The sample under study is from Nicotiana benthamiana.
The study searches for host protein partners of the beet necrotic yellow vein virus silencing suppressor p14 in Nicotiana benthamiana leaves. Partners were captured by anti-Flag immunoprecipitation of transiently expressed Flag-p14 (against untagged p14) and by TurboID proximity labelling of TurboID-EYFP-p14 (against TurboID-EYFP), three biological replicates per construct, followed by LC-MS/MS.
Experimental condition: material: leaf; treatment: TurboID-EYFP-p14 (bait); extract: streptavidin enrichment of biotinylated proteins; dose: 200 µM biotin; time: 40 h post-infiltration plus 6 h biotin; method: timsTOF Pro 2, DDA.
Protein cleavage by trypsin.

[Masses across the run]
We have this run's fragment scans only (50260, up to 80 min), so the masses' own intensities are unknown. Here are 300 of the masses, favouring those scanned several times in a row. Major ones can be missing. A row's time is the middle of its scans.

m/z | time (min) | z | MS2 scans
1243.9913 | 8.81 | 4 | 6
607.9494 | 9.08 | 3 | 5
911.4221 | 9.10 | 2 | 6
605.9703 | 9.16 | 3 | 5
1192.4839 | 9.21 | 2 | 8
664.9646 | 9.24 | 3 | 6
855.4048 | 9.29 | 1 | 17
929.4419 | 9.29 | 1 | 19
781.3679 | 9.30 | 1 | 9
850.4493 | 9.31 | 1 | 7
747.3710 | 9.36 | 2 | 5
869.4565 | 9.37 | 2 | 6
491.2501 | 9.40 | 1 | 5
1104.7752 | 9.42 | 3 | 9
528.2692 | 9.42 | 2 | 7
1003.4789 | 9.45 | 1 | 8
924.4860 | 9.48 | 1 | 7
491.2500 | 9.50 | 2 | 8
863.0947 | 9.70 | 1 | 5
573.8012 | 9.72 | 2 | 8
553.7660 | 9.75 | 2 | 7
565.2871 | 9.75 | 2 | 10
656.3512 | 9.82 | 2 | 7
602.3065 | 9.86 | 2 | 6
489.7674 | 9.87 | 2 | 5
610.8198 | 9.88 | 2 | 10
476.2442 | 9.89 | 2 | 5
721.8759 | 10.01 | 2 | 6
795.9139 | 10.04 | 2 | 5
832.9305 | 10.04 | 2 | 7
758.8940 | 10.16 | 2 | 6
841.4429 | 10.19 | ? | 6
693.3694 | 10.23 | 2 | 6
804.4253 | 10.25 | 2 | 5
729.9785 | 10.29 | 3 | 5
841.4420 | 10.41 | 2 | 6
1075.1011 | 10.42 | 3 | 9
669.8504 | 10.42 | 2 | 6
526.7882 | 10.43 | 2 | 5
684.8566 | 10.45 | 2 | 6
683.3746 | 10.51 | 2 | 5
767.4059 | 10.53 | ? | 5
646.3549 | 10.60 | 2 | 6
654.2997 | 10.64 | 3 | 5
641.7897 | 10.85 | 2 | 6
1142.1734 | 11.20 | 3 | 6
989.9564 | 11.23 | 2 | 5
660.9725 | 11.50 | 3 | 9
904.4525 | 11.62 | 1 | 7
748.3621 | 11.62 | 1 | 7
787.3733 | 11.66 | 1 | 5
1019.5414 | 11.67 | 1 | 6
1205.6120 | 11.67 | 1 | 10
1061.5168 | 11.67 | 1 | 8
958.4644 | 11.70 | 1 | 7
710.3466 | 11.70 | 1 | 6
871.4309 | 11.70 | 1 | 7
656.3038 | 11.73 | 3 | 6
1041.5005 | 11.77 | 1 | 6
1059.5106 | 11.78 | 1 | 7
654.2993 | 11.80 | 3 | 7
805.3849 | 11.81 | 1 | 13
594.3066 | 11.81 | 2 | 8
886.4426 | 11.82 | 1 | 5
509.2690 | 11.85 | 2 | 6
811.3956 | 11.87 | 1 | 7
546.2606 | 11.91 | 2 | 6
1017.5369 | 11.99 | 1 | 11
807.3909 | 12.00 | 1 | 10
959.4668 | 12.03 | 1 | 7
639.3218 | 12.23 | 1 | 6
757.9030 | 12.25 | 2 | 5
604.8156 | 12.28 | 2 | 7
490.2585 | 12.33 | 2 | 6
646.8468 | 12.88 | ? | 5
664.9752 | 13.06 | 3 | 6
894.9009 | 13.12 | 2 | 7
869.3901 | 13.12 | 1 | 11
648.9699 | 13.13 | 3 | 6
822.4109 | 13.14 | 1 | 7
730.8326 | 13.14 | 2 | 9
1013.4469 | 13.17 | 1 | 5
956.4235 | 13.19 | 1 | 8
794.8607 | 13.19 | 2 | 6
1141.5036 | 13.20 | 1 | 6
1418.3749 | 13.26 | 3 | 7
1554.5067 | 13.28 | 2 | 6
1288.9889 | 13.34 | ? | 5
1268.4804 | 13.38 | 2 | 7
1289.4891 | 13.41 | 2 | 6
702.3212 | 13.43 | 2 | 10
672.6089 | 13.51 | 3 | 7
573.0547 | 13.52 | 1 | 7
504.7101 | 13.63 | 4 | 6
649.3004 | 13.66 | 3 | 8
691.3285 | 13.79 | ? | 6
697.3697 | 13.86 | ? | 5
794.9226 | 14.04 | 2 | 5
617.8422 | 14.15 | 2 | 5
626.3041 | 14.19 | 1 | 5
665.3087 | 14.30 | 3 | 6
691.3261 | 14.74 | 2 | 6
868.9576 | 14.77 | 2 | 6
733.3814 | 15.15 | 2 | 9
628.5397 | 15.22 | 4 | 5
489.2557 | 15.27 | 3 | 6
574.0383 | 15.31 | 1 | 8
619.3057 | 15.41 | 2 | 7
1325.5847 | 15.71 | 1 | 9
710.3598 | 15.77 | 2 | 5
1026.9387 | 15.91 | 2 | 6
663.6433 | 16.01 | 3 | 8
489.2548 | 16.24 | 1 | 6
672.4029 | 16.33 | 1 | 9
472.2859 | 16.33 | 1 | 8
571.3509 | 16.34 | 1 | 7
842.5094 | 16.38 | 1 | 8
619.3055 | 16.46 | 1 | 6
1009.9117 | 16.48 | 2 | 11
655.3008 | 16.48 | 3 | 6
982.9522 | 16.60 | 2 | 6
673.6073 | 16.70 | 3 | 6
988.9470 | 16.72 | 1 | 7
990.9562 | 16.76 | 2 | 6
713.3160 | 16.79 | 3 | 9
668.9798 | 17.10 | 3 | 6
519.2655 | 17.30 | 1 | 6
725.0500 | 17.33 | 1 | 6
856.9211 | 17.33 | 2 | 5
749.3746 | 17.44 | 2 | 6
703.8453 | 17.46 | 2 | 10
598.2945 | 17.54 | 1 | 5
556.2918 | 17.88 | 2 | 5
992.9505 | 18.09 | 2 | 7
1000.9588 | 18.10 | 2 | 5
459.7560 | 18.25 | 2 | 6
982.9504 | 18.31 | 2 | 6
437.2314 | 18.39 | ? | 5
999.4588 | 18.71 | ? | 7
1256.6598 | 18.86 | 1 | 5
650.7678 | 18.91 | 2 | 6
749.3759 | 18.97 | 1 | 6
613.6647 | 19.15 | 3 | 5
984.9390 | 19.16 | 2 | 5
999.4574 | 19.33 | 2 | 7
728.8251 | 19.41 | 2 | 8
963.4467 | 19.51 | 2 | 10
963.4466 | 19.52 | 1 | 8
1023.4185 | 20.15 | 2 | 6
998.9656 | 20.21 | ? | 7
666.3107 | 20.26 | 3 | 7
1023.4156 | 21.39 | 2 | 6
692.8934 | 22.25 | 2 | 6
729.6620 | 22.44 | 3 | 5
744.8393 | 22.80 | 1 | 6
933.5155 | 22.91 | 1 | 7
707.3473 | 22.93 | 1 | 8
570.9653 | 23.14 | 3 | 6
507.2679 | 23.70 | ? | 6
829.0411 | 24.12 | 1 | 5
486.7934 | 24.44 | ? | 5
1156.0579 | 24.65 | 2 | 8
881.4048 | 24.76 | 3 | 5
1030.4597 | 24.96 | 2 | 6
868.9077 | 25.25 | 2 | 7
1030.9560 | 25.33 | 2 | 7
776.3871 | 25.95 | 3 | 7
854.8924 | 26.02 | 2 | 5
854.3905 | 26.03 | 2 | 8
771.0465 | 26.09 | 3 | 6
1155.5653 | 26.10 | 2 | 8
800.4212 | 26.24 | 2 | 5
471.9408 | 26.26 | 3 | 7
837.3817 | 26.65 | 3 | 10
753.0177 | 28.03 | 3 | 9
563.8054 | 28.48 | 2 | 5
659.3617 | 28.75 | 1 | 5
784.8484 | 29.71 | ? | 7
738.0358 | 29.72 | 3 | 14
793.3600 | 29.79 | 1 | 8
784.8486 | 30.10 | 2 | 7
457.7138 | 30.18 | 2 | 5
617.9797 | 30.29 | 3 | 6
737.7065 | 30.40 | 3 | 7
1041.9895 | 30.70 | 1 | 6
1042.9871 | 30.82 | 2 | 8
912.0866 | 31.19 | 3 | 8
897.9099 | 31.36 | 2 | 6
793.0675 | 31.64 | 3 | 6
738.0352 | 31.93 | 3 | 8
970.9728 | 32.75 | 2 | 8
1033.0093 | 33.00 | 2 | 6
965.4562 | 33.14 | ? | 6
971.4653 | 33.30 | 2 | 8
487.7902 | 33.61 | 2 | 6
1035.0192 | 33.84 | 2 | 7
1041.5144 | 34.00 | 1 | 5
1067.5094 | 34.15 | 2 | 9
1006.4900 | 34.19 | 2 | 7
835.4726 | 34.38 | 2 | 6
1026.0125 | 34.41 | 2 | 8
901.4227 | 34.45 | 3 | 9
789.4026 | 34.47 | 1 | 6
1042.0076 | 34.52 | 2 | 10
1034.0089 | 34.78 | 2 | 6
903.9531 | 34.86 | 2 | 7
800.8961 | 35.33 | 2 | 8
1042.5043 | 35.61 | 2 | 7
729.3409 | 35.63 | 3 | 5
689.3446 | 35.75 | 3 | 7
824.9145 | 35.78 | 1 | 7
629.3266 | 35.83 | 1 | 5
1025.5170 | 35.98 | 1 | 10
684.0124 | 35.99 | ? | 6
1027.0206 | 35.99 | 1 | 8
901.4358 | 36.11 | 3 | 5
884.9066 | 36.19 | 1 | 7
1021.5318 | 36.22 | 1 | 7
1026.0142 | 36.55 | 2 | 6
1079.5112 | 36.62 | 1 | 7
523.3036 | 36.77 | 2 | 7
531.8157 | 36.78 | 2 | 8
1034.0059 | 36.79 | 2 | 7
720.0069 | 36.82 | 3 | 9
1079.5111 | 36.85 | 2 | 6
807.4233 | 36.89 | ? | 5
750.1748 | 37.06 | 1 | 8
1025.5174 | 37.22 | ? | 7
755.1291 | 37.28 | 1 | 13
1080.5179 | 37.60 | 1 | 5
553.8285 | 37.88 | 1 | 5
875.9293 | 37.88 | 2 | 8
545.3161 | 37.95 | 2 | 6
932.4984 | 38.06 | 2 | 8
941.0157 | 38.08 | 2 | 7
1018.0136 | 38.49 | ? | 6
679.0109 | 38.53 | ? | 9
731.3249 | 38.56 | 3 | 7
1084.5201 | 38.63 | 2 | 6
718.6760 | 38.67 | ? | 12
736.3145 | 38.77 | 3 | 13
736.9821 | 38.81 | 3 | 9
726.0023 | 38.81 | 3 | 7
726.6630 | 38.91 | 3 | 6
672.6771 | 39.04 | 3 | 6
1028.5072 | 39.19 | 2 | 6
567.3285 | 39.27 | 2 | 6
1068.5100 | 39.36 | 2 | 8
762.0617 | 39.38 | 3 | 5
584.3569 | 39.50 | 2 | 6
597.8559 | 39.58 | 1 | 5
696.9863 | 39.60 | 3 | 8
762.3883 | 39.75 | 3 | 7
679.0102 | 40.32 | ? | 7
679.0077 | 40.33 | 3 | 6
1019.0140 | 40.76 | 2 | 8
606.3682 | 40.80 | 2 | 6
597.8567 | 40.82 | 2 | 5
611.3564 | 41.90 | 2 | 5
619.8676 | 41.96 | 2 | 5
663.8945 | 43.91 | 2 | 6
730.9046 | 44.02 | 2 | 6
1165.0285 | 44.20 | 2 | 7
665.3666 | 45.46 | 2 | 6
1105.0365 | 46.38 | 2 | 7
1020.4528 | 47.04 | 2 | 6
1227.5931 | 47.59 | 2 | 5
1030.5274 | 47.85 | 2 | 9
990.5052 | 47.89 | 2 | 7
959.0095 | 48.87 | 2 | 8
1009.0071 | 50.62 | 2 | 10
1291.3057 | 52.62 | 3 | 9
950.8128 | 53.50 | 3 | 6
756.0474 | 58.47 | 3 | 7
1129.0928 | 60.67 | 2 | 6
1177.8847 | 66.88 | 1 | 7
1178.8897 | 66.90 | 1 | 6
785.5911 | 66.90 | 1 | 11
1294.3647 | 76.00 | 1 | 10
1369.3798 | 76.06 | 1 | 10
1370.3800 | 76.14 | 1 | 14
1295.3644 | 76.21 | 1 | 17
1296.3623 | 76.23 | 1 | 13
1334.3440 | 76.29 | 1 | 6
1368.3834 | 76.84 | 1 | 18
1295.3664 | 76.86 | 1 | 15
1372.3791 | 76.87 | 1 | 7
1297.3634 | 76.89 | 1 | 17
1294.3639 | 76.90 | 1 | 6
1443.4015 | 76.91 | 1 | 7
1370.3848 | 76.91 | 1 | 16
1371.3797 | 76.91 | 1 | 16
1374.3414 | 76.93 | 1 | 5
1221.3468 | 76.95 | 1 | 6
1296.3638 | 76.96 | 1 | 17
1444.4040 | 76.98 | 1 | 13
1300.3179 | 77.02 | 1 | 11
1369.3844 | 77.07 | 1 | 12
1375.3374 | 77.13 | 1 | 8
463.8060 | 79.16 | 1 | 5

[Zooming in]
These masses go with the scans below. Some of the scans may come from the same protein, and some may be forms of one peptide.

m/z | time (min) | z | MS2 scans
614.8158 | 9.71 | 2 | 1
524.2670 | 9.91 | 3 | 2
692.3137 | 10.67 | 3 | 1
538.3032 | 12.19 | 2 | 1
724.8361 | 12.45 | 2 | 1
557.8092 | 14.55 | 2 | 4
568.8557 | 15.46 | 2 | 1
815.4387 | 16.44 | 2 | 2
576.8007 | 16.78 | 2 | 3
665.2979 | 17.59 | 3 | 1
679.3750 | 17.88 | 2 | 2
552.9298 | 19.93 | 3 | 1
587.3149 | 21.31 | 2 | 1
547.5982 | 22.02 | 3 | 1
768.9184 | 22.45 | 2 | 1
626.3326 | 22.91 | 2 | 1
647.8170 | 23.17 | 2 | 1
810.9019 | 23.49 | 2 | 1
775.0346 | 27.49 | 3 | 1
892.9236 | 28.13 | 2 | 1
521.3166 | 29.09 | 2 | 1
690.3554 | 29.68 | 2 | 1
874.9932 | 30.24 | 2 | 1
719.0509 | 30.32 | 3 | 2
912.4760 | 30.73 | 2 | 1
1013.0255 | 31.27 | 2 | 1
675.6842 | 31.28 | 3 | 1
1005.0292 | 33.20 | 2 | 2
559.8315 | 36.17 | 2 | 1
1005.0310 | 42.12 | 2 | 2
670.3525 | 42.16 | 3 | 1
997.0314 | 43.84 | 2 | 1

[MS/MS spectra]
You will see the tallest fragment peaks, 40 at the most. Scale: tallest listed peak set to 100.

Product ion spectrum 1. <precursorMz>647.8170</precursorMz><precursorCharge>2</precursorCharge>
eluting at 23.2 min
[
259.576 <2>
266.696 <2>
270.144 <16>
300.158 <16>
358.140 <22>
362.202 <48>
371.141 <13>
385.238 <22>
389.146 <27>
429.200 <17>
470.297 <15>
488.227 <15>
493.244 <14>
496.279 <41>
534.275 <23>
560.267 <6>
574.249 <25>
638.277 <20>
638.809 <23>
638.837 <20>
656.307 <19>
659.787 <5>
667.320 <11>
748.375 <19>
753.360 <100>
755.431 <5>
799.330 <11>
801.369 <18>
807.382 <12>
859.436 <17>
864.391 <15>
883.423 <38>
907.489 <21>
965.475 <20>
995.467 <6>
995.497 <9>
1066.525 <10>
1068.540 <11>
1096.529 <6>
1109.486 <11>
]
Top hit: LDALEPYMSQK
Probability: 99%
Interpreted peaks: 300.158 -> b3; 362.202 -> y3; 429.200 -> int. DALE; 493.244 -> y4; 656.307 -> y5; 753.360 -> y6; 864.391 -> y7-H2O; 1066.525 -> y9

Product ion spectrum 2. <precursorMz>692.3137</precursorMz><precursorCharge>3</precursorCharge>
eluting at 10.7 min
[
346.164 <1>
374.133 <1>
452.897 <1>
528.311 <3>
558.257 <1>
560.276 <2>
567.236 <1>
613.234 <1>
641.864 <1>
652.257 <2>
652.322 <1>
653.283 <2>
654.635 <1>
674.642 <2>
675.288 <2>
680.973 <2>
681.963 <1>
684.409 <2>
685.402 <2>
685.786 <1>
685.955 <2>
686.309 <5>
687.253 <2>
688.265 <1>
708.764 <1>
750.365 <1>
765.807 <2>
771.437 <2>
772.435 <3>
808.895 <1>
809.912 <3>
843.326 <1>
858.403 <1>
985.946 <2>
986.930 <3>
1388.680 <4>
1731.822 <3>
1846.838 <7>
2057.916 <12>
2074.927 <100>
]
Top hit: NNDDEVSRDDGSSGVGNPIK
Probability: 90%
Interpreted peaks: 528.311 -> y5; 684.409 -> y7; 686.309 -> precursor-H2O^3; 687.253 -> b6; 765.807 -> b15-NH3^2; 771.437 -> y8; 808.895 -> y16^2; 1388.680 -> y14; 1731.822 -> y17; 1846.838 -> y18; 2074.927 -> precursor

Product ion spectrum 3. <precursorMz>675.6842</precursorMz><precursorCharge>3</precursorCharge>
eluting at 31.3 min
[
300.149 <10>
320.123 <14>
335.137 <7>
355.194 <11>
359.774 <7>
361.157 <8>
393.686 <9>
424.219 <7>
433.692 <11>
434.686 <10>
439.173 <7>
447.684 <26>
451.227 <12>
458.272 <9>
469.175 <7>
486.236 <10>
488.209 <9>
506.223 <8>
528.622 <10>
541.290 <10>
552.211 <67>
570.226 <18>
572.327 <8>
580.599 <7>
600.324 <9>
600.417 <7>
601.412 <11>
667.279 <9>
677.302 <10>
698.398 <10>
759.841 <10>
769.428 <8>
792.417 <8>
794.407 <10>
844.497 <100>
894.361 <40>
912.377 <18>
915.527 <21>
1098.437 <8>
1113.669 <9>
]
Top hit: M[Oxidation]ATSYPSGTVVAPM[Oxidation]AGLLVK
Probability: 90%
Interpreted peaks: 320.123 -> b3; 458.272 -> y9^2; 486.236 -> int. PM[Oxidation]AGL; 506.223 -> b5-CH4SO; 552.211 -> b5-H2O; 570.226 -> b5; 600.417 -> y6; 667.279 -> b6; 844.497 -> y8; 894.361 -> b9-H2O; 912.377 -> b9; 915.527 -> y9; 1113.669 -> y11

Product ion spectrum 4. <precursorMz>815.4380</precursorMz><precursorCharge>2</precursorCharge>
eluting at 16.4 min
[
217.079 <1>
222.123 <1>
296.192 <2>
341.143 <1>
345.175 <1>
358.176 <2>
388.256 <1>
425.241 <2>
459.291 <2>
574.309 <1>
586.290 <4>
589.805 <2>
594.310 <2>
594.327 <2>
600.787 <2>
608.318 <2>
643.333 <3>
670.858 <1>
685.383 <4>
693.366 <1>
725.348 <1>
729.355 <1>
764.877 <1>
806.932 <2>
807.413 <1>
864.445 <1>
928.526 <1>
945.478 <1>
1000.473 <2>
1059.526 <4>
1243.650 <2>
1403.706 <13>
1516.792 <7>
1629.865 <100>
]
Top hit: LLSEKNELEDAAVAK
Probability: 99%
Interpreted peaks: 296.192 -> b3-H2O; 345.175 -> int. SEK; 388.256 -> y4; 425.241 -> b4-H2O; 459.291 -> y5; 574.309 -> y6; 586.290 -> b10^2; 594.310 -> y11^2; 685.383 -> b6; 806.932 -> precursor-NH3^2; 945.478 -> y9; 1059.526 -> y10; 1403.706 -> y13; 1516.792 -> y14; 1629.865 -> precursor

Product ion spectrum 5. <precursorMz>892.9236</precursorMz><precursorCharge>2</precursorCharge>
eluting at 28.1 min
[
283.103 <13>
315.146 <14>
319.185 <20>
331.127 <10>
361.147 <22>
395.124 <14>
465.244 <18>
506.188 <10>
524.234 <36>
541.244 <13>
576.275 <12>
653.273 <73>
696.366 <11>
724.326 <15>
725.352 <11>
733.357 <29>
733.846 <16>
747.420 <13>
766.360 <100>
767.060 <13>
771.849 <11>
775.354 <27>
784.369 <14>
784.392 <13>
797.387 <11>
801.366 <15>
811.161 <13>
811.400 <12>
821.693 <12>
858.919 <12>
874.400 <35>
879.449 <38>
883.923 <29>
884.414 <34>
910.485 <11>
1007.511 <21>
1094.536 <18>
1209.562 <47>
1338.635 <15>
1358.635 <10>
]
Top hit: AFTQQDSQIIEDDFK
Probability: 99%
Interpreted peaks: 331.127 -> int. QDS; 524.234 -> y4; 576.275 -> b5; 653.273 -> y5; 724.326 -> y12-H2O^2; 733.357 -> y12^2; 766.360 -> y6; 775.354 -> y13-NH3^2; 879.449 -> y7; 883.923 -> precursor-H2O^2; 884.414 -> precursor-NH3^2; 1007.511 -> y8; 1094.536 -> y9; 1209.562 -> y10; 1358.635 -> b12-H2O

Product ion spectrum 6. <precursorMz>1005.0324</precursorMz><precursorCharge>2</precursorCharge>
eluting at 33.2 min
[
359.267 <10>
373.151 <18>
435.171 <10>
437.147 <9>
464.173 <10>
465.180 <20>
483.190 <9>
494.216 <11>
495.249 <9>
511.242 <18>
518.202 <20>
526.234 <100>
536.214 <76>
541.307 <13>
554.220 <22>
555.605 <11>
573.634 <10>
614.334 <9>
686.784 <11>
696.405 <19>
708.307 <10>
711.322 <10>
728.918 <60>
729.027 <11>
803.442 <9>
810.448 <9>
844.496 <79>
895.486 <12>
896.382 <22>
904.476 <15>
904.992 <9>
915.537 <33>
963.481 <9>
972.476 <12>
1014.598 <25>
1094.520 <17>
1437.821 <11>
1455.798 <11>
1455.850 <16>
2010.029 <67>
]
Against scan 3, the neutral mass is about 15.98 Da lighter. Shared peaks include that scan's y8 and y9. Moved by the same mass: that scan's b9 to 896.382.
Top hit: MATSYPSGTVVAPM[Oxidation]AGLLVK
Probability: 90%
Interpreted peaks: 359.267 -> y3; 373.151 -> b4-H2O; 526.234 -> a5; 536.214 -> b5-H2O; 554.220 -> b5; 844.496 -> y8; 895.486 -> y18-NH3^2; 896.382 -> b9; 915.537 -> y9; 1014.598 -> y10; 1094.520 -> b11; 1437.821 -> y15-H2O; 1455.798 -> y15

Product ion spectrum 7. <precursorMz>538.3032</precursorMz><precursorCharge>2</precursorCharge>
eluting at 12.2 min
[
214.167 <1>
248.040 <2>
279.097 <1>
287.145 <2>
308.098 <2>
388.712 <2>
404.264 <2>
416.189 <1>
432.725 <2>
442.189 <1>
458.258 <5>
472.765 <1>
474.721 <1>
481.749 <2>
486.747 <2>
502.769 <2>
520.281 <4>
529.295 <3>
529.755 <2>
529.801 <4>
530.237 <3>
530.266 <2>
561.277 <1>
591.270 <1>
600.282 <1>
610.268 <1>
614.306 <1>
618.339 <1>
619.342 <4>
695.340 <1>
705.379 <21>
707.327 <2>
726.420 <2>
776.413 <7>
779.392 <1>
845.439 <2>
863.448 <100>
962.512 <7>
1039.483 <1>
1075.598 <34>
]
Top hit: LVSASVDGTVK
Probability: 99%
Interpreted peaks: 388.712 -> y8^2; 458.258 -> b5; 472.765 -> y10-H2O^2; 529.295 -> precursor-H2O^2; 529.801 -> precursor-H2O^2 13C; 618.339 -> y6; 705.379 -> y7; 776.413 -> y8; 845.439 -> y9-H2O; 863.448 -> y9; 962.512 -> y10; 1075.598 -> precursor

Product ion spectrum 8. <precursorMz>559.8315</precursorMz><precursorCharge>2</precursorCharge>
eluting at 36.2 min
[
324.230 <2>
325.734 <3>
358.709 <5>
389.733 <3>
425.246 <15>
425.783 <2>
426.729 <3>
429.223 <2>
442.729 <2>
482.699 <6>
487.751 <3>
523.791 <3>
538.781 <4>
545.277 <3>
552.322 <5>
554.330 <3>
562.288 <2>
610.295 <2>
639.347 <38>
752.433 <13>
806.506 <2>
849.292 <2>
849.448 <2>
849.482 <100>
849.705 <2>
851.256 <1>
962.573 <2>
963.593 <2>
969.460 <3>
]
Top hit: GVIPLSTYLR
Probability: 99%
Interpreted peaks: 324.230 -> int. IPL; 425.246 -> y7^2; 552.322 -> y4; 562.288 -> int. PLSTY; 639.347 -> y5; 752.433 -> y6; 849.482 -> y7; 962.573 -> y8

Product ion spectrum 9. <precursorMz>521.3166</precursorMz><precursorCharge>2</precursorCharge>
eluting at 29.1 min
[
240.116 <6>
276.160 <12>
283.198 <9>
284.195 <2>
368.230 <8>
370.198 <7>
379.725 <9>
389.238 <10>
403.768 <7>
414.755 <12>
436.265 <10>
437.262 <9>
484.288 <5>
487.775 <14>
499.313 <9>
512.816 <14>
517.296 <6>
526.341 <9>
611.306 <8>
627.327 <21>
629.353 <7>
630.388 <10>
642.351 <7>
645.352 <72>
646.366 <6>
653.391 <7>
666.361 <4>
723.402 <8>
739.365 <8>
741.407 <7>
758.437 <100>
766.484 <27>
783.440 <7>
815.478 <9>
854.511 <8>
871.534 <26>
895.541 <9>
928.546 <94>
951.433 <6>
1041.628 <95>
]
Top hit: LGLLQQIEK
Probability: 99%
Interpreted peaks: 276.160 -> y2; 284.195 -> b3; 379.725 -> y6^2; 389.238 -> y3; 436.265 -> y7^2; 517.296 -> y4; 645.352 -> y5; 653.391 -> b6; 741.407 -> y6-NH3; 758.437 -> y6; 766.484 -> b7; 854.511 -> y7-NH3; 871.534 -> y7; 895.541 -> b8; 928.546 -> y8; 1041.628 -> precursor

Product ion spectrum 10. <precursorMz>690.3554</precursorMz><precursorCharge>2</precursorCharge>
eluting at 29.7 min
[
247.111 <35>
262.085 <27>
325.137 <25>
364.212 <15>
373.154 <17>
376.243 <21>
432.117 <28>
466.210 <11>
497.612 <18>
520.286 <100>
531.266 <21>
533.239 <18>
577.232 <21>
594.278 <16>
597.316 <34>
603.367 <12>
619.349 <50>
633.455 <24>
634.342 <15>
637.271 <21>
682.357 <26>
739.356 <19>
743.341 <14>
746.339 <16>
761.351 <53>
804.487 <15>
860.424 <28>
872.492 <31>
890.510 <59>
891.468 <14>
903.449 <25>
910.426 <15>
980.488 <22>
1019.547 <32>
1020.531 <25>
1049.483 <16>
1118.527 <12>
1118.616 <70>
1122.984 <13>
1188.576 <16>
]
Top hit: NM[Oxidation]VESLAVPTFR
Probability: 99%
Interpreted peaks: 247.111 -> int. M[Oxidation]V; 262.085 -> b2; 520.286 -> y4; 577.232 -> b5; 619.349 -> y5; 743.341 -> b7-H2O; 761.351 -> b7; 860.424 -> b8; 872.492 -> y8-H2O; 890.510 -> y8; 1019.547 -> y9; 1118.616 -> y10; 1188.576 -> b11-NH3

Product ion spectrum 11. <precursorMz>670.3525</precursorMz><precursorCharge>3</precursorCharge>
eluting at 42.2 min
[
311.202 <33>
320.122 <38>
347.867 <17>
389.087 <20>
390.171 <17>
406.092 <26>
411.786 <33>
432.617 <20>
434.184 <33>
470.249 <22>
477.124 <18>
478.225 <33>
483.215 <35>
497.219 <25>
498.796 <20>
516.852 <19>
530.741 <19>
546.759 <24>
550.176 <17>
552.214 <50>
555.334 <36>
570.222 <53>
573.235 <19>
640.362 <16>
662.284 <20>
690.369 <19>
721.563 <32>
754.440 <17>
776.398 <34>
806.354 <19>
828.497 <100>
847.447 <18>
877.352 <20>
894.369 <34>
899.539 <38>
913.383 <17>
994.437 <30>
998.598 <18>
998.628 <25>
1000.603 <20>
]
Relative to scan 3, the neutral mass is about 16.00 Da lighter. The peaks in common include that scan's b3 and b5. Moved by the same mass: that scan's y8 to 828.497, y9 to 899.539.
Top hit: M[Oxidation]ATSYPSGTVVAPMAGLLVK
Probability: 90%
Interpreted peaks: 320.122 -> b3; 552.214 -> b5-H2O; 570.222 -> b5; 828.497 -> y8; 894.369 -> b9-H2O; 899.539 -> y9; 998.598 -> y10

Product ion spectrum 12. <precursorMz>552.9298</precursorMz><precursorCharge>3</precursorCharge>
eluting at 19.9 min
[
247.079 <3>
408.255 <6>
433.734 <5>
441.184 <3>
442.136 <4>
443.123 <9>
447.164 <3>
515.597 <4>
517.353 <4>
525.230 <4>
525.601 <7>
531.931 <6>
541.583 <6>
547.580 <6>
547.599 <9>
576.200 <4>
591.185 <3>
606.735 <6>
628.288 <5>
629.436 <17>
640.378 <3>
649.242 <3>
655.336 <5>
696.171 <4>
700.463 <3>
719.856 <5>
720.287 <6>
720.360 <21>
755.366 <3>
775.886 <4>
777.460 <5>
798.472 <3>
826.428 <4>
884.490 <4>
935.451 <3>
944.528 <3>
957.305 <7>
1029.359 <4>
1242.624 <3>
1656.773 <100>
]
Top hit: M[Oxidation]AEDSYEDAIAGLKK
Probability: 99%
Interpreted peaks: 408.255 -> y8^2; 629.436 -> y6; 649.242 -> b6-CH4SO; 655.336 -> y12^2; 700.463 -> y7; 719.856 -> y13^2; 755.366 -> y14^2; 798.472 -> y8-NH3; 944.528 -> y9; 957.305 -> b8; 1656.773 -> precursor

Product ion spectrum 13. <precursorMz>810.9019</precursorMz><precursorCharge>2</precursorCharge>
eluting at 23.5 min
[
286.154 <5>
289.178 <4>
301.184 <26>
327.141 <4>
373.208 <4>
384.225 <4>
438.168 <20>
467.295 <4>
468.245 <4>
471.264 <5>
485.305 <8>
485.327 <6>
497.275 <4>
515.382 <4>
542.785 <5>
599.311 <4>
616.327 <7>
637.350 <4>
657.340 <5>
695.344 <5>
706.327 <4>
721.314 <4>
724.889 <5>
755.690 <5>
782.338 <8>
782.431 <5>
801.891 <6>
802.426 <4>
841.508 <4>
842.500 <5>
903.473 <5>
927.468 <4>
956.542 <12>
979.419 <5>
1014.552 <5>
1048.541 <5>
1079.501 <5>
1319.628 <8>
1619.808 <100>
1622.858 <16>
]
Top hit: DGHEPTLDDVLQPGK
Probability: 60%
Alternatives: ERVVGNQSGGSNM[Oxidation]LR as its M+1 isotope (10%)
More than one sequence is compatible with the scan.
Interpreted peaks for the leading candidate: 301.184 -> y3; 801.891 -> precursor-H2O^2

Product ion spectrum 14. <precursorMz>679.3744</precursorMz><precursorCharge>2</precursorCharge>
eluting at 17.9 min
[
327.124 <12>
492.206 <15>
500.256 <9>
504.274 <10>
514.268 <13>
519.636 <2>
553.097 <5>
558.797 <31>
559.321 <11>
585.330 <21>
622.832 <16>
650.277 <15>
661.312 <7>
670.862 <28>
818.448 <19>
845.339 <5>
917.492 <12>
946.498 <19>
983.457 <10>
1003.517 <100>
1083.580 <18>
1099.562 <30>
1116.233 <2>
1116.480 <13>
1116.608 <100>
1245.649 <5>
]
Top hit: no confident match

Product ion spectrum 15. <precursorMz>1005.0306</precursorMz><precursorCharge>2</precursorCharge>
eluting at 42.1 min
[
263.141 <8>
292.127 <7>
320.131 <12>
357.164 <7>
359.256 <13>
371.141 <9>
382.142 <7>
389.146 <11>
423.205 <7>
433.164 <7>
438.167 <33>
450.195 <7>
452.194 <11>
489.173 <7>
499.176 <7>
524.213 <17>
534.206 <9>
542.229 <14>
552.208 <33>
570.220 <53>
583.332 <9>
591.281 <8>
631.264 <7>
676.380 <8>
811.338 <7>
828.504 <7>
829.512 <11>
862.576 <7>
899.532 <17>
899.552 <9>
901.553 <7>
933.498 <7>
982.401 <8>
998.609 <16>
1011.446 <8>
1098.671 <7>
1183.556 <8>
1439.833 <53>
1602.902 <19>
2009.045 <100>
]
Same neutral mass as scan 11, at another charge and at about the same time. The peaks in common include that scan's b3, b5, y8, y9 and y10.
Top hit: M[Oxidation]ATSYPSGTVVAPMAGLLVK
Probability: 90%
Interpreted peaks: 292.127 -> a3; 320.131 -> b3; 389.146 -> b4-H2O; 542.229 -> a5; 552.208 -> b5-H2O; 570.220 -> b5; 583.332 -> int. PMAGLL; 811.338 -> b8; 828.504 -> y8; 899.532 -> y9; 998.609 -> y10; 1011.446 -> b10; 1439.833 -> y15; 1602.902 -> y16; 2009.045 -> precursor

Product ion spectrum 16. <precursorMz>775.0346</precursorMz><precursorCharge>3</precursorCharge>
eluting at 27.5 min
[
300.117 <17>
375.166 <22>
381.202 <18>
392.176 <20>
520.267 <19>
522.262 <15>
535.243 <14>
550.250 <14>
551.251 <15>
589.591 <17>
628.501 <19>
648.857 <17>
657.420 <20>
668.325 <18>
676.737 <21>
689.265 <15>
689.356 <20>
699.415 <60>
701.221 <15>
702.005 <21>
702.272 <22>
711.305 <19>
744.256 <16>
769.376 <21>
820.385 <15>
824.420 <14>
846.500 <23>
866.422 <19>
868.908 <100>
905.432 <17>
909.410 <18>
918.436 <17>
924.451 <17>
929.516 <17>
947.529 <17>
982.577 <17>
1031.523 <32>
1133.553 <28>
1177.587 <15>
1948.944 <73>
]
Top hit: TC[Carbamidomethyl]ILVSEEDEEATFVEPAKR
Probability: 90%
Interpreted peaks: 375.166 -> b3; 699.415 -> y6; 769.376 -> precursor-NH3^3; 868.908 -> y15^2; 918.436 -> y16^2; 929.516 -> y8-H2O; 947.529 -> y8; 1031.523 -> y18^2; 1948.944 -> y17

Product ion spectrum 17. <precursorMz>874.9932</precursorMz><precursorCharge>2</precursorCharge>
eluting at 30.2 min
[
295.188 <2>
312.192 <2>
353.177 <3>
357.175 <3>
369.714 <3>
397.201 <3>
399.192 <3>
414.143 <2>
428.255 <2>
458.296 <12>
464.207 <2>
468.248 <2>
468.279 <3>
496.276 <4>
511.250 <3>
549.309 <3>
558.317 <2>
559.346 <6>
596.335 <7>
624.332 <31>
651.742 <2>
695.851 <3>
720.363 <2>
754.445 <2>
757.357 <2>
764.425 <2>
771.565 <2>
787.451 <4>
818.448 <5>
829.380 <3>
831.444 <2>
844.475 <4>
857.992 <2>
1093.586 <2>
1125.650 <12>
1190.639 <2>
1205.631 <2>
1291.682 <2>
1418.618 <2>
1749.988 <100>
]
Top hit: LPGEVQPQLEVTPITK
Probability: 90%
Interpreted peaks: 312.192 -> int. TPI; 357.175 -> int. EVQ; 397.201 -> b4; 458.296 -> y4; 468.279 -> a5; 496.276 -> b5; 511.250 -> int. PGEVQ; 559.346 -> y5; 596.335 -> a6; 624.332 -> b6; 787.451 -> y7; 818.448 -> y15^2; 831.444 -> b8-H2O; 1125.650 -> y10; 1190.639 -> b11; 1291.682 -> b12

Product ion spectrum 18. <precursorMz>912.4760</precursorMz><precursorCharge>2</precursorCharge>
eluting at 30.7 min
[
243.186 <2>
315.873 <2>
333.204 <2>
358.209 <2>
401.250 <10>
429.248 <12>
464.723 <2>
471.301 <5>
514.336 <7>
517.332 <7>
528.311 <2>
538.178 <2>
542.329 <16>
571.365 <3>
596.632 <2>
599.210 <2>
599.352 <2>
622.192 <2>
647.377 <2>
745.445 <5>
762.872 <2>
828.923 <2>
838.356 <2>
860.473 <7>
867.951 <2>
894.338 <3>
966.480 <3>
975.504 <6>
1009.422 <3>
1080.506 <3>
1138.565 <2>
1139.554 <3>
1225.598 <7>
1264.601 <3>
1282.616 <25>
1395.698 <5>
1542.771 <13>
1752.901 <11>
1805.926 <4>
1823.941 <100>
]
Top hit: APIFLGSYDDVEEIKK
Probability: 99%
Interpreted peaks: 429.248 -> b4; 514.336 -> a5; 517.332 -> y4; 542.329 -> b5; 599.352 -> b6; 745.445 -> y6; 762.872 -> y13-H2O^2; 860.473 -> y7; 867.951 -> y15-H2O^2; 975.504 -> y8; 1138.565 -> y9; 1225.598 -> y10; 1264.601 -> y11-H2O; 1282.616 -> y11; 1395.698 -> y12; 1542.771 -> y13; 1752.901 -> y15; 1823.941 -> precursor

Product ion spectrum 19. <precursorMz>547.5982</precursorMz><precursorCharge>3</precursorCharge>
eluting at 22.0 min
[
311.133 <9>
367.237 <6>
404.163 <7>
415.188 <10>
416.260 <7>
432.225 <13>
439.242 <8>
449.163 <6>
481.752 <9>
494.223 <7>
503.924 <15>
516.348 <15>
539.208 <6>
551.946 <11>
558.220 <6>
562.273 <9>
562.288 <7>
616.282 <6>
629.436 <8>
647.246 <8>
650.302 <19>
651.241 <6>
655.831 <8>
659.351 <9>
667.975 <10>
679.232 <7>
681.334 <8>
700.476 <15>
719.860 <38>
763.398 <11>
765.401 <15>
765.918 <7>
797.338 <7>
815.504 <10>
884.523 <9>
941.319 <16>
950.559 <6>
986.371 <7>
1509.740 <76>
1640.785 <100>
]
Against scan 12, this peptide measures about 15.99 Da lighter. The peaks in common include that scan's y6, y7 and y13^2. Shifted by that mass: that scan's b8 to 941.319.
Top hit: MAEDSYEDAIAGLKK
Probability: 90%
Interpreted peaks: 503.924 -> y14^3; 516.348 -> y5; 629.436 -> y6; 679.232 -> b6-H2O; 700.476 -> y7; 719.860 -> y13^2; 815.504 -> y8; 941.319 -> b8; 1509.740 -> y14; 1640.785 -> precursor

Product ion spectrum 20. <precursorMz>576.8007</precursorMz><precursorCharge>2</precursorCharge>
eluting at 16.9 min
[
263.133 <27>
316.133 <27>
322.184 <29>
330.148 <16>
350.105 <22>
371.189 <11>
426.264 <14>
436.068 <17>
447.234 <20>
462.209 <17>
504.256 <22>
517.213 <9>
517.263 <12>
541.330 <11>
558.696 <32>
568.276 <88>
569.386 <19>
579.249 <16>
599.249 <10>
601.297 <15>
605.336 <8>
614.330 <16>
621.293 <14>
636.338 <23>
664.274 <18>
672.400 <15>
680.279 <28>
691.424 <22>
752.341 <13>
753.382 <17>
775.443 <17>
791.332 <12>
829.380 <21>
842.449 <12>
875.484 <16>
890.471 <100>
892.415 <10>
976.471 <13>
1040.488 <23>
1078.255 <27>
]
Top hit: no reliable match

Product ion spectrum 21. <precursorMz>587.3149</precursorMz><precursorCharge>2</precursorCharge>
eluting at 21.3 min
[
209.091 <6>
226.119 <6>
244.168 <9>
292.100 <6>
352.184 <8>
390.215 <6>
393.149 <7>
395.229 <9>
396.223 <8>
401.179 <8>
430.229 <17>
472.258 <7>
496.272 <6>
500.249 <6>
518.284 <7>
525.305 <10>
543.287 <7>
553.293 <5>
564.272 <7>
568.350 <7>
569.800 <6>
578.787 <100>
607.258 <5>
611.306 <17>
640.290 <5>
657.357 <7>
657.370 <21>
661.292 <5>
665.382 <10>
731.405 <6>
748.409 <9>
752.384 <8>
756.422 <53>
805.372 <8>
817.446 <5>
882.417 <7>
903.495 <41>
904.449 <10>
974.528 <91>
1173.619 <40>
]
Top hit: AQAFVNLGEPK
Probability: 99%
Interpreted peaks: 244.168 -> y2; 401.179 -> b4-NH3; 430.229 -> y4; 500.249 -> b5-NH3; 525.305 -> y5-H2O; 543.287 -> y10-NH3^2; 657.357 -> y6; 756.422 -> y7; 903.495 -> y8; 974.528 -> y9; 1173.619 -> precursor

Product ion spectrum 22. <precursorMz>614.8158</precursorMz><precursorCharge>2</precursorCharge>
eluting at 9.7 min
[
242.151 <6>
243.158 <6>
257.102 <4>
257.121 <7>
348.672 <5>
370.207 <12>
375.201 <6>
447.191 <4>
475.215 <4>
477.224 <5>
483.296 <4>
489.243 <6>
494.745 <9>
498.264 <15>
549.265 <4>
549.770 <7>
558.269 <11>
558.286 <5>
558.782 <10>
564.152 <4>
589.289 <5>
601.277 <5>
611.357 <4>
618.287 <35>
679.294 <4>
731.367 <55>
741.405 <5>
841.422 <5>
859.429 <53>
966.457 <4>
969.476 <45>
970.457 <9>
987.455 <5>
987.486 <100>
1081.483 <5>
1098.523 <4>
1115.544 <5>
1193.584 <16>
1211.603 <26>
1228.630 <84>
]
Top hit: LQQQLENEAR
Probability: 99%
Interpreted peaks: 242.151 -> b2; 370.207 -> b3; 375.201 -> y3; 489.243 -> y4; 498.264 -> b4; 549.265 -> y9-H2O^2; 549.770 -> y9-NH3^2; 558.269 -> y9^2; 611.357 -> b5; 618.287 -> y5; 731.367 -> y6; 841.422 -> y7-H2O; 859.429 -> y7; 966.457 -> b8-NH3; 969.476 -> y8-H2O; 970.457 -> y8-NH3; 987.486 -> y8; 1098.523 -> y9-NH3; 1115.544 -> y9; 1228.630 -> precursor

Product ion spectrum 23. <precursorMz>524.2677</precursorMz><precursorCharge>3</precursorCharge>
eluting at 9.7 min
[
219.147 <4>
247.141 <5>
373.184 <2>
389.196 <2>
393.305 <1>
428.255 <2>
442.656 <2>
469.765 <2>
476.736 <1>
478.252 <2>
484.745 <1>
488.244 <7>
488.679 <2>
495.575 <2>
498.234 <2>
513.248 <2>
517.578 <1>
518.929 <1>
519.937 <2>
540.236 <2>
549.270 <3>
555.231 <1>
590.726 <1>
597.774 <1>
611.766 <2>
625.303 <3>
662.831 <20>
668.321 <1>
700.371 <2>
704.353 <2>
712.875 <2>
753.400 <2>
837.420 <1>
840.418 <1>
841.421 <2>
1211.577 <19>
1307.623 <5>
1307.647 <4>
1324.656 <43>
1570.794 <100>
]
Top hit: FVLNEQSKHPESR
Probability: 99%
Interpreted peaks: 219.147 -> a2; 247.141 -> b2; 373.184 -> y3-H2O; 484.745 -> y8^2; 488.244 -> y4; 549.270 -> y9^2; 597.774 -> y10-NH3^2; 625.303 -> y5; 662.831 -> y11^2; 753.400 -> y6; 840.418 -> y7; 1211.577 -> y10; 1307.623 -> y11-NH3; 1324.656 -> y11; 1570.794 -> precursor

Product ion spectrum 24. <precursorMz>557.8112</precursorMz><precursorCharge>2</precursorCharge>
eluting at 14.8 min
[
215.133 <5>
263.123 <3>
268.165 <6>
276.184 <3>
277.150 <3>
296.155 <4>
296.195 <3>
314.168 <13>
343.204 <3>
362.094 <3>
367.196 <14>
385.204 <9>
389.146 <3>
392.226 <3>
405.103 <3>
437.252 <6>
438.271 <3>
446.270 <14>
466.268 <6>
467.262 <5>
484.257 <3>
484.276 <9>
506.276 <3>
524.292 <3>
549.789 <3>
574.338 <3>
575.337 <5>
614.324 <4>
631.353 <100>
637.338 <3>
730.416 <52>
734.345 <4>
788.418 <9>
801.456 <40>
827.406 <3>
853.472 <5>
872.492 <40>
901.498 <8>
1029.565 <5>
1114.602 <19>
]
Top hit: ELAAVGQAVTR
Probability: 99%
Interpreted peaks: 296.155 -> b3-H2O; 314.168 -> b3; 367.196 -> b4-H2O; 385.204 -> b4; 392.226 -> y8-H2O^2; 446.270 -> y4; 466.268 -> b5-H2O; 484.276 -> b5; 574.338 -> y5; 614.324 -> y6-NH3; 631.353 -> y6; 730.416 -> y7; 801.456 -> y8; 872.492 -> y9

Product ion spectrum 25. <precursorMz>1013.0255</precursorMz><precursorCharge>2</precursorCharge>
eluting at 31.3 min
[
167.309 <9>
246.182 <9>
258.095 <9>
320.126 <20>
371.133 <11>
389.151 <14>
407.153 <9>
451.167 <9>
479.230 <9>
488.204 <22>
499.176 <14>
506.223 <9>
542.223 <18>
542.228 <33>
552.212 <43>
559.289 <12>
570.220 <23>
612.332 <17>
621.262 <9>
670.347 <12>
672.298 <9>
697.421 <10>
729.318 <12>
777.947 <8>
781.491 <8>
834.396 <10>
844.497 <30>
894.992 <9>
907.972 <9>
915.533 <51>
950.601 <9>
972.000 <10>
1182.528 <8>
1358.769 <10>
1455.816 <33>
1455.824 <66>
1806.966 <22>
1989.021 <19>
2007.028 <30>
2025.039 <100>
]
The same neutral mass as scan 3, in a different charge state and at about the same time. Recurring here: that scan's b3, b5, y8 and y9.
Top hit: M[Oxidation]ATSYPSGTVVAPM[Oxidation]AGLLVK
Probability: 90%
Interpreted peaks: 246.182 -> y2; 320.126 -> b3; 389.151 -> b4-H2O; 506.223 -> b5-CH4SO; 542.228 -> a5; 552.212 -> b5-H2O; 570.220 -> b5; 844.497 -> y8; 915.533 -> y9; 950.601 -> y10-CH4SO; 1358.769 -> y14; 1455.824 -> y15; 1806.966 -> y18; 2025.039 -> precursor

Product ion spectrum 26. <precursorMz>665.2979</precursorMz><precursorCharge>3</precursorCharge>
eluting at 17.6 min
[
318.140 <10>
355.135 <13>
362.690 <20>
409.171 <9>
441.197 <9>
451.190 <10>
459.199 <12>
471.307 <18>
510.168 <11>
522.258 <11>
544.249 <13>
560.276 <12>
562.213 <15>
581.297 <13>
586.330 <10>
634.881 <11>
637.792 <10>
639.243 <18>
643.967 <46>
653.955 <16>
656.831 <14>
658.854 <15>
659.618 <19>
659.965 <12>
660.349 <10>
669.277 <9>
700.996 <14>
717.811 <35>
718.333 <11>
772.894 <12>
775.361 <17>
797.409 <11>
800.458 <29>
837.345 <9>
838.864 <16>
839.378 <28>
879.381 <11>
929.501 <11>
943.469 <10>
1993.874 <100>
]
Top hit: M[Oxidation]GLEIC[Carbamidomethyl]DDDETIDKPAR
Probability: 90%
Interpreted peaks: 471.307 -> y4; 560.276 -> b5; 586.330 -> y5; 637.792 -> y11^2; 643.967 -> precursor-CH4SO^3; 659.618 -> precursor-NH3^3; 717.811 -> y12^2; 800.458 -> y7; 838.864 -> y14^2; 929.501 -> y8; 1993.874 -> precursor

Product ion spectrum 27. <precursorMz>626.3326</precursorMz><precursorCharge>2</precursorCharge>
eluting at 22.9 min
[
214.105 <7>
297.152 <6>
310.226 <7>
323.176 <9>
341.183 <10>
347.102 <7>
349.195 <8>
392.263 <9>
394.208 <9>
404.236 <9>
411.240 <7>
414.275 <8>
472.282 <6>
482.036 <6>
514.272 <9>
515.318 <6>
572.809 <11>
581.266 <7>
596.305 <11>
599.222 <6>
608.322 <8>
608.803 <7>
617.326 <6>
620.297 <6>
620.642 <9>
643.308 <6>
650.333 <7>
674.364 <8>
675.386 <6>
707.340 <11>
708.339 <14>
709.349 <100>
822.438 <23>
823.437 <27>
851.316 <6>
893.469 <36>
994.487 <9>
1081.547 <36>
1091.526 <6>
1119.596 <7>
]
Top hit: AVSTAISEAFQK
Probability: 90%
Interpreted peaks: 341.183 -> b4-H2O; 617.326 -> precursor-H2O^2; 709.349 -> y6; 822.438 -> y7; 893.469 -> y8; 1081.547 -> y10

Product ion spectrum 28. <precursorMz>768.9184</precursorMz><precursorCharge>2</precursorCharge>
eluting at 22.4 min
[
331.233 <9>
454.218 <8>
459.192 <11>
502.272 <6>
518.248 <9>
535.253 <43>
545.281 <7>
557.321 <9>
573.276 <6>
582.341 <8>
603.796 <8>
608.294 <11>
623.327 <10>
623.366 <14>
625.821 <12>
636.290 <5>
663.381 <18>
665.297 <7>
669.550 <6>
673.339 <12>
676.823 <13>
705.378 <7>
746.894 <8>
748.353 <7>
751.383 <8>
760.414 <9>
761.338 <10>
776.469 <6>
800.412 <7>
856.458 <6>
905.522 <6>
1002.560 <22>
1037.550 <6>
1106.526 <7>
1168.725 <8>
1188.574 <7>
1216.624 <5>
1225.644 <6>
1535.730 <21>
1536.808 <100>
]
Top hit: YEKNPELFGQLAK
Probability: 90%
Interpreted peaks: 331.233 -> y3; 535.253 -> b4; 603.796 -> b10^2; 663.381 -> y6; 761.338 -> b6; 776.469 -> y7; 905.522 -> y8; 1002.560 -> y9; 1188.574 -> b10-H2O; 1536.808 -> precursor

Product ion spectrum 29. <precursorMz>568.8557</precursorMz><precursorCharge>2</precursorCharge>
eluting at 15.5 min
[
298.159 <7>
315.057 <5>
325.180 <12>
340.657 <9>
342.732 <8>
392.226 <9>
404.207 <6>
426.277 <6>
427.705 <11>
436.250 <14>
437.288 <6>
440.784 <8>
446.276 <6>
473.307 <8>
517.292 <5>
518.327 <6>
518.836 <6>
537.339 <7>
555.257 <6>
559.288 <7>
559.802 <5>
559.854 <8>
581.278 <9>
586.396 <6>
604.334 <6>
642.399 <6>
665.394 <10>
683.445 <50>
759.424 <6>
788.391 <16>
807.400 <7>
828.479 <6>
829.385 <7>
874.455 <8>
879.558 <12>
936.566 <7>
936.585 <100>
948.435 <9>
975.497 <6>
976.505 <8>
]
Top hit: TVGPVPLPTKK
Probability: 99%
Interpreted peaks: 436.250 -> b5-H2O; 473.307 -> y4; 518.327 -> y10^2; 537.339 -> int. PLPTK; 559.854 -> precursor-H2O^2; 586.396 -> y5; 683.445 -> y6; 879.558 -> y8; 936.585 -> y9

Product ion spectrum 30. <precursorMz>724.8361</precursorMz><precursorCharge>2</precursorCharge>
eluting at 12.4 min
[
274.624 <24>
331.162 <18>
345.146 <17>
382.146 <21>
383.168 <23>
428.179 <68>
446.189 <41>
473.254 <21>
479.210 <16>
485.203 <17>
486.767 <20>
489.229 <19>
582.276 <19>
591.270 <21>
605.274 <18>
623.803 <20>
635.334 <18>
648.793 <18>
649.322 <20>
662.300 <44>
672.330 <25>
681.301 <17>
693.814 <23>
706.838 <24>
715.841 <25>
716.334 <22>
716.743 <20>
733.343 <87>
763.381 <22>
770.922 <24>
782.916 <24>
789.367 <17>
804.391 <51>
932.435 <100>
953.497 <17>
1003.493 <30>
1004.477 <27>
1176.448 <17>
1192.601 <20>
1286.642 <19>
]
Top hit: DATSAAQAAAESAER
Probability: 90%
Interpreted peaks: 331.162 -> int. ATSA; 428.179 -> b5-H2O; 446.189 -> b5; 591.270 -> y5; 662.300 -> y6; 715.841 -> precursor-H2O^2; 716.334 -> b8; 733.343 -> y7; 804.391 -> y8; 932.435 -> y9; 1003.493 -> y10

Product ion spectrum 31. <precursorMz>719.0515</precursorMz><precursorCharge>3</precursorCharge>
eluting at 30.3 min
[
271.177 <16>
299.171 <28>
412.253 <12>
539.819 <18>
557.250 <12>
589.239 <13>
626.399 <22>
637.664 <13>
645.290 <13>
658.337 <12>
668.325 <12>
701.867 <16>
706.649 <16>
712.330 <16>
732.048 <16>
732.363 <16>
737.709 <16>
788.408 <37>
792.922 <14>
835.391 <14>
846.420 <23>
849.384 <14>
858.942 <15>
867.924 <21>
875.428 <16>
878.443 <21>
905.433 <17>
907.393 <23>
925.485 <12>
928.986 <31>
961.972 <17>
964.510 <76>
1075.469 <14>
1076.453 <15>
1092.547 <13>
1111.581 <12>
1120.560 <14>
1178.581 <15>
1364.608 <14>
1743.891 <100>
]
Top hit: no confident match

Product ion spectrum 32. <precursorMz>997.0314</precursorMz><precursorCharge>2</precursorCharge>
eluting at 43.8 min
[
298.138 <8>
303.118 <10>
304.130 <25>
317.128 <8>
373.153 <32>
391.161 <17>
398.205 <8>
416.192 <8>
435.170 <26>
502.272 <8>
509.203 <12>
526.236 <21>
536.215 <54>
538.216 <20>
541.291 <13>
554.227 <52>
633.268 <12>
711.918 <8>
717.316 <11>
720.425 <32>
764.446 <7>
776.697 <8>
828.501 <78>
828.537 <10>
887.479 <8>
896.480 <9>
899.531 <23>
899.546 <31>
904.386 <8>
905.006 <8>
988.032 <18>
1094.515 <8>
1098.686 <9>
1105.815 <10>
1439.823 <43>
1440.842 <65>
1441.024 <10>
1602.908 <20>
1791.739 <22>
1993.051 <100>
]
Relative to scan 11, the neutral mass is about 15.99 Da lighter. The peaks in common include scan 11's y8 and y9. Moved by the same mass: that scan's b3 to 304.130, b5 to 554.227.
Top hit: MATSYPSGTVVAPMAGLLVK
Probability: 90%
Interpreted peaks: 304.130 -> b3; 373.153 -> b4-H2O; 391.161 -> b4; 536.215 -> b5-H2O; 554.227 -> b5; 633.268 -> b6-H2O; 711.918 -> y15-NH3^2; 720.425 -> y15^2; 828.501 -> y8; 887.479 -> y18-NH3^2; 899.531 -> y9; 988.032 -> precursor-H2O^2; 1094.515 -> b11; 1439.823 -> y15; 1602.908 -> y16; 1993.051 -> precursor

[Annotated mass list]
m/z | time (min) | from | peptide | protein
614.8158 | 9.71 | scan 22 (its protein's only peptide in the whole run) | LQQQLENEAR | Protein IQ-DOMAIN 1 (A0A1U7XFC6) (rests on one peptide)
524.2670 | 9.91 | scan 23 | FVLNEQSKHPESR | Fructose-1,6-bisphosphatase, cytosolic (A0A1S4BE66)
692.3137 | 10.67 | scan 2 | NNDDEVSRDDGSSGVGNPIK | Enhancer of mRNA-decapping protein 4-like (A0A1U7UVF3)
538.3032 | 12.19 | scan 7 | LVSASVDGTVK | Enhancer of mRNA-decapping protein 4-like (A0A1U7UVF3)
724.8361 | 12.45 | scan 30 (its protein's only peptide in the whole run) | DATSAAQAAAESAER | Dentin sialophosphoprotein (A0A1S4A961) (rests on one peptide)
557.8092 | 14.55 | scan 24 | ELAAVGQAVTR | Enhancer of mRNA-decapping protein 4-like (A0A1U7UVF3)
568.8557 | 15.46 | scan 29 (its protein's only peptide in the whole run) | TVGPVPLPTKK | Small ribosomal subunit protein uS10c (A0A1U7VCQ9) (rests on one peptide)
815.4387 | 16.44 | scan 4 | LLSEKNELEDAAVAK | Carbonic anhydrase (A0A1U7YXZ6)
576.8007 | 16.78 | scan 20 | unassigned | -
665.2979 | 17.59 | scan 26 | M[Oxidation]GLEIC[Carbamidomethyl]DDDETIDKPAR | Methylcrotonoyl-CoA carboxylase subunit alpha, mitochondrial (A0A1U7VDQ2)
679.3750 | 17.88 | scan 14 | unassigned | -
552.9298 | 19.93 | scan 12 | M[Oxidation]AEDSYEDAIAGLKK | Carbonic anhydrase (A0A1U7YXZ6)
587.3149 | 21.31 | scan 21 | AQAFVNLGEPK | superoxide dismutase (A0A1U7XHL7)
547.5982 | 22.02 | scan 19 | MAEDSYEDAIAGLKK | Carbonic anhydrase (A0A1U7YXZ6)
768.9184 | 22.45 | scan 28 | YEKNPELFGQLAK | Carbonic anhydrase (A0A1U7YXZ6)
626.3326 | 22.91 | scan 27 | AVSTAISEAFQK | Enhancer of mRNA-decapping protein 4-like (A0A1U7UVF3)
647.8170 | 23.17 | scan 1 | LDALEPYMSQK | superoxide dismutase (A0A1U7XHL7)
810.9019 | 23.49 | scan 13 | DGHEPTLDDVLQPGK (uncertain) | Fructose-1,6-bisphosphatase, cytosolic (A0A1S4BE66), if the peptide is right
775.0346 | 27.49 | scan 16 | TC[Carbamidomethyl]ILVSEEDEEATFVEPAKR | Fructose-1,6-bisphosphatase, cytosolic (A0A1S4BE66)
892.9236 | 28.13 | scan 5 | AFTQQDSQIIEDDFK | Uncharacterized protein LOC104228405 (A0A1U7WKS7)
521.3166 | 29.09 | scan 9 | LGLLQQIEK | superoxide dismutase (A0A1U7XHL7)
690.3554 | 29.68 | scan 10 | NM[Oxidation]VESLAVPTFR | Dihydrolipoamide acetyltransferase component of pyruvate dehydrogenase complex (A0A1U7XZS5)
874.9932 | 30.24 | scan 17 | LPGEVQPQLEVTPITK | Enhancer of mRNA-decapping protein 4-like (A0A1U7UVF3)
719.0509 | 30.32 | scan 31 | unassigned | -
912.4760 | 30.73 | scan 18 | APIFLGSYDDVEEIKK | Fructose-1,6-bisphosphatase, cytosolic (A0A1S4BE66)
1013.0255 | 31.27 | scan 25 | M[Oxidation]ATSYPSGTVVAPM[Oxidation]AGLLVK | Methylcrotonoyl-CoA carboxylase subunit alpha, mitochondrial (A0A1U7VDQ2)
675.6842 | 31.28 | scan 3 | M[Oxidation]ATSYPSGTVVAPM[Oxidation]AGLLVK | Methylcrotonoyl-CoA carboxylase subunit alpha, mitochondrial (A0A1U7VDQ2)
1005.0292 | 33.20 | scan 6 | MATSYPSGTVVAPM[Oxidation]AGLLVK | Methylcrotonoyl-CoA carboxylase subunit alpha, mitochondrial (A0A1U7VDQ2)
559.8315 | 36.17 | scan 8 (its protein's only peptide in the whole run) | GVIPLSTYLR | 60S ribosomal protein L21-1-like (A0A1U7V4L1) (rests on one peptide)
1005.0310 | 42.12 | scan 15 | M[Oxidation]ATSYPSGTVVAPMAGLLVK | Methylcrotonoyl-CoA carboxylase subunit alpha, mitochondrial (A0A1U7VDQ2)
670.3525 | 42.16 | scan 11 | M[Oxidation]ATSYPSGTVVAPMAGLLVK | Methylcrotonoyl-CoA carboxylase subunit alpha, mitochondrial (A0A1U7VDQ2)
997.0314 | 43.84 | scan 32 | MATSYPSGTVVAPMAGLLVK | Methylcrotonoyl-CoA carboxylase subunit alpha, mitochondrial (A0A1U7VDQ2)

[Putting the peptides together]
- Scans 1, 9 and 21: 3 peptides of superoxide dismutase (LOC104234557, A0A1U7XHL7, Nicotiana sylvestris). These scans cover residues 66-76, 151-159 and 283-293 of its 297 residues.
- Scans 2, 7, 17, 24 and 27: 5 peptides of Enhancer of mRNA-decapping protein 4-like (LOC104212448, A0A1U7UVF3, Nicotiana sylvestris). These scans cover residues 218-233, 414-424, 770-789, 1097-1107 and 1116-1127 of its 1421 residues.
- Scans 3, 6, 11, 15, 25, 26 and 32: 2 peptides of Methylcrotonoyl-CoA carboxylase subunit alpha, mitochondrial (LOC104216169, A0A1U7VDQ2, Nicotiana sylvestris). These scans cover residues 641-677 of its 734 residues.
- Scans 4, 12, 19 and 28: 3 peptides of Carbonic anhydrase (LOC104249330, A0A1U7YXZ6, Nicotiana sylvestris). These scans cover residues 24-53 and 87-99 of its 279 residues.
- Scans 16, 18 and 23: 3 peptides of Fructose-1,6-bisphosphatase, cytosolic (LOC107807379, A0A1S4BE66, Nicotiana tabacum). These scans cover residues 18-30, 94-113 and 317-332 of its 340 residues. Scan 13 may belong here too.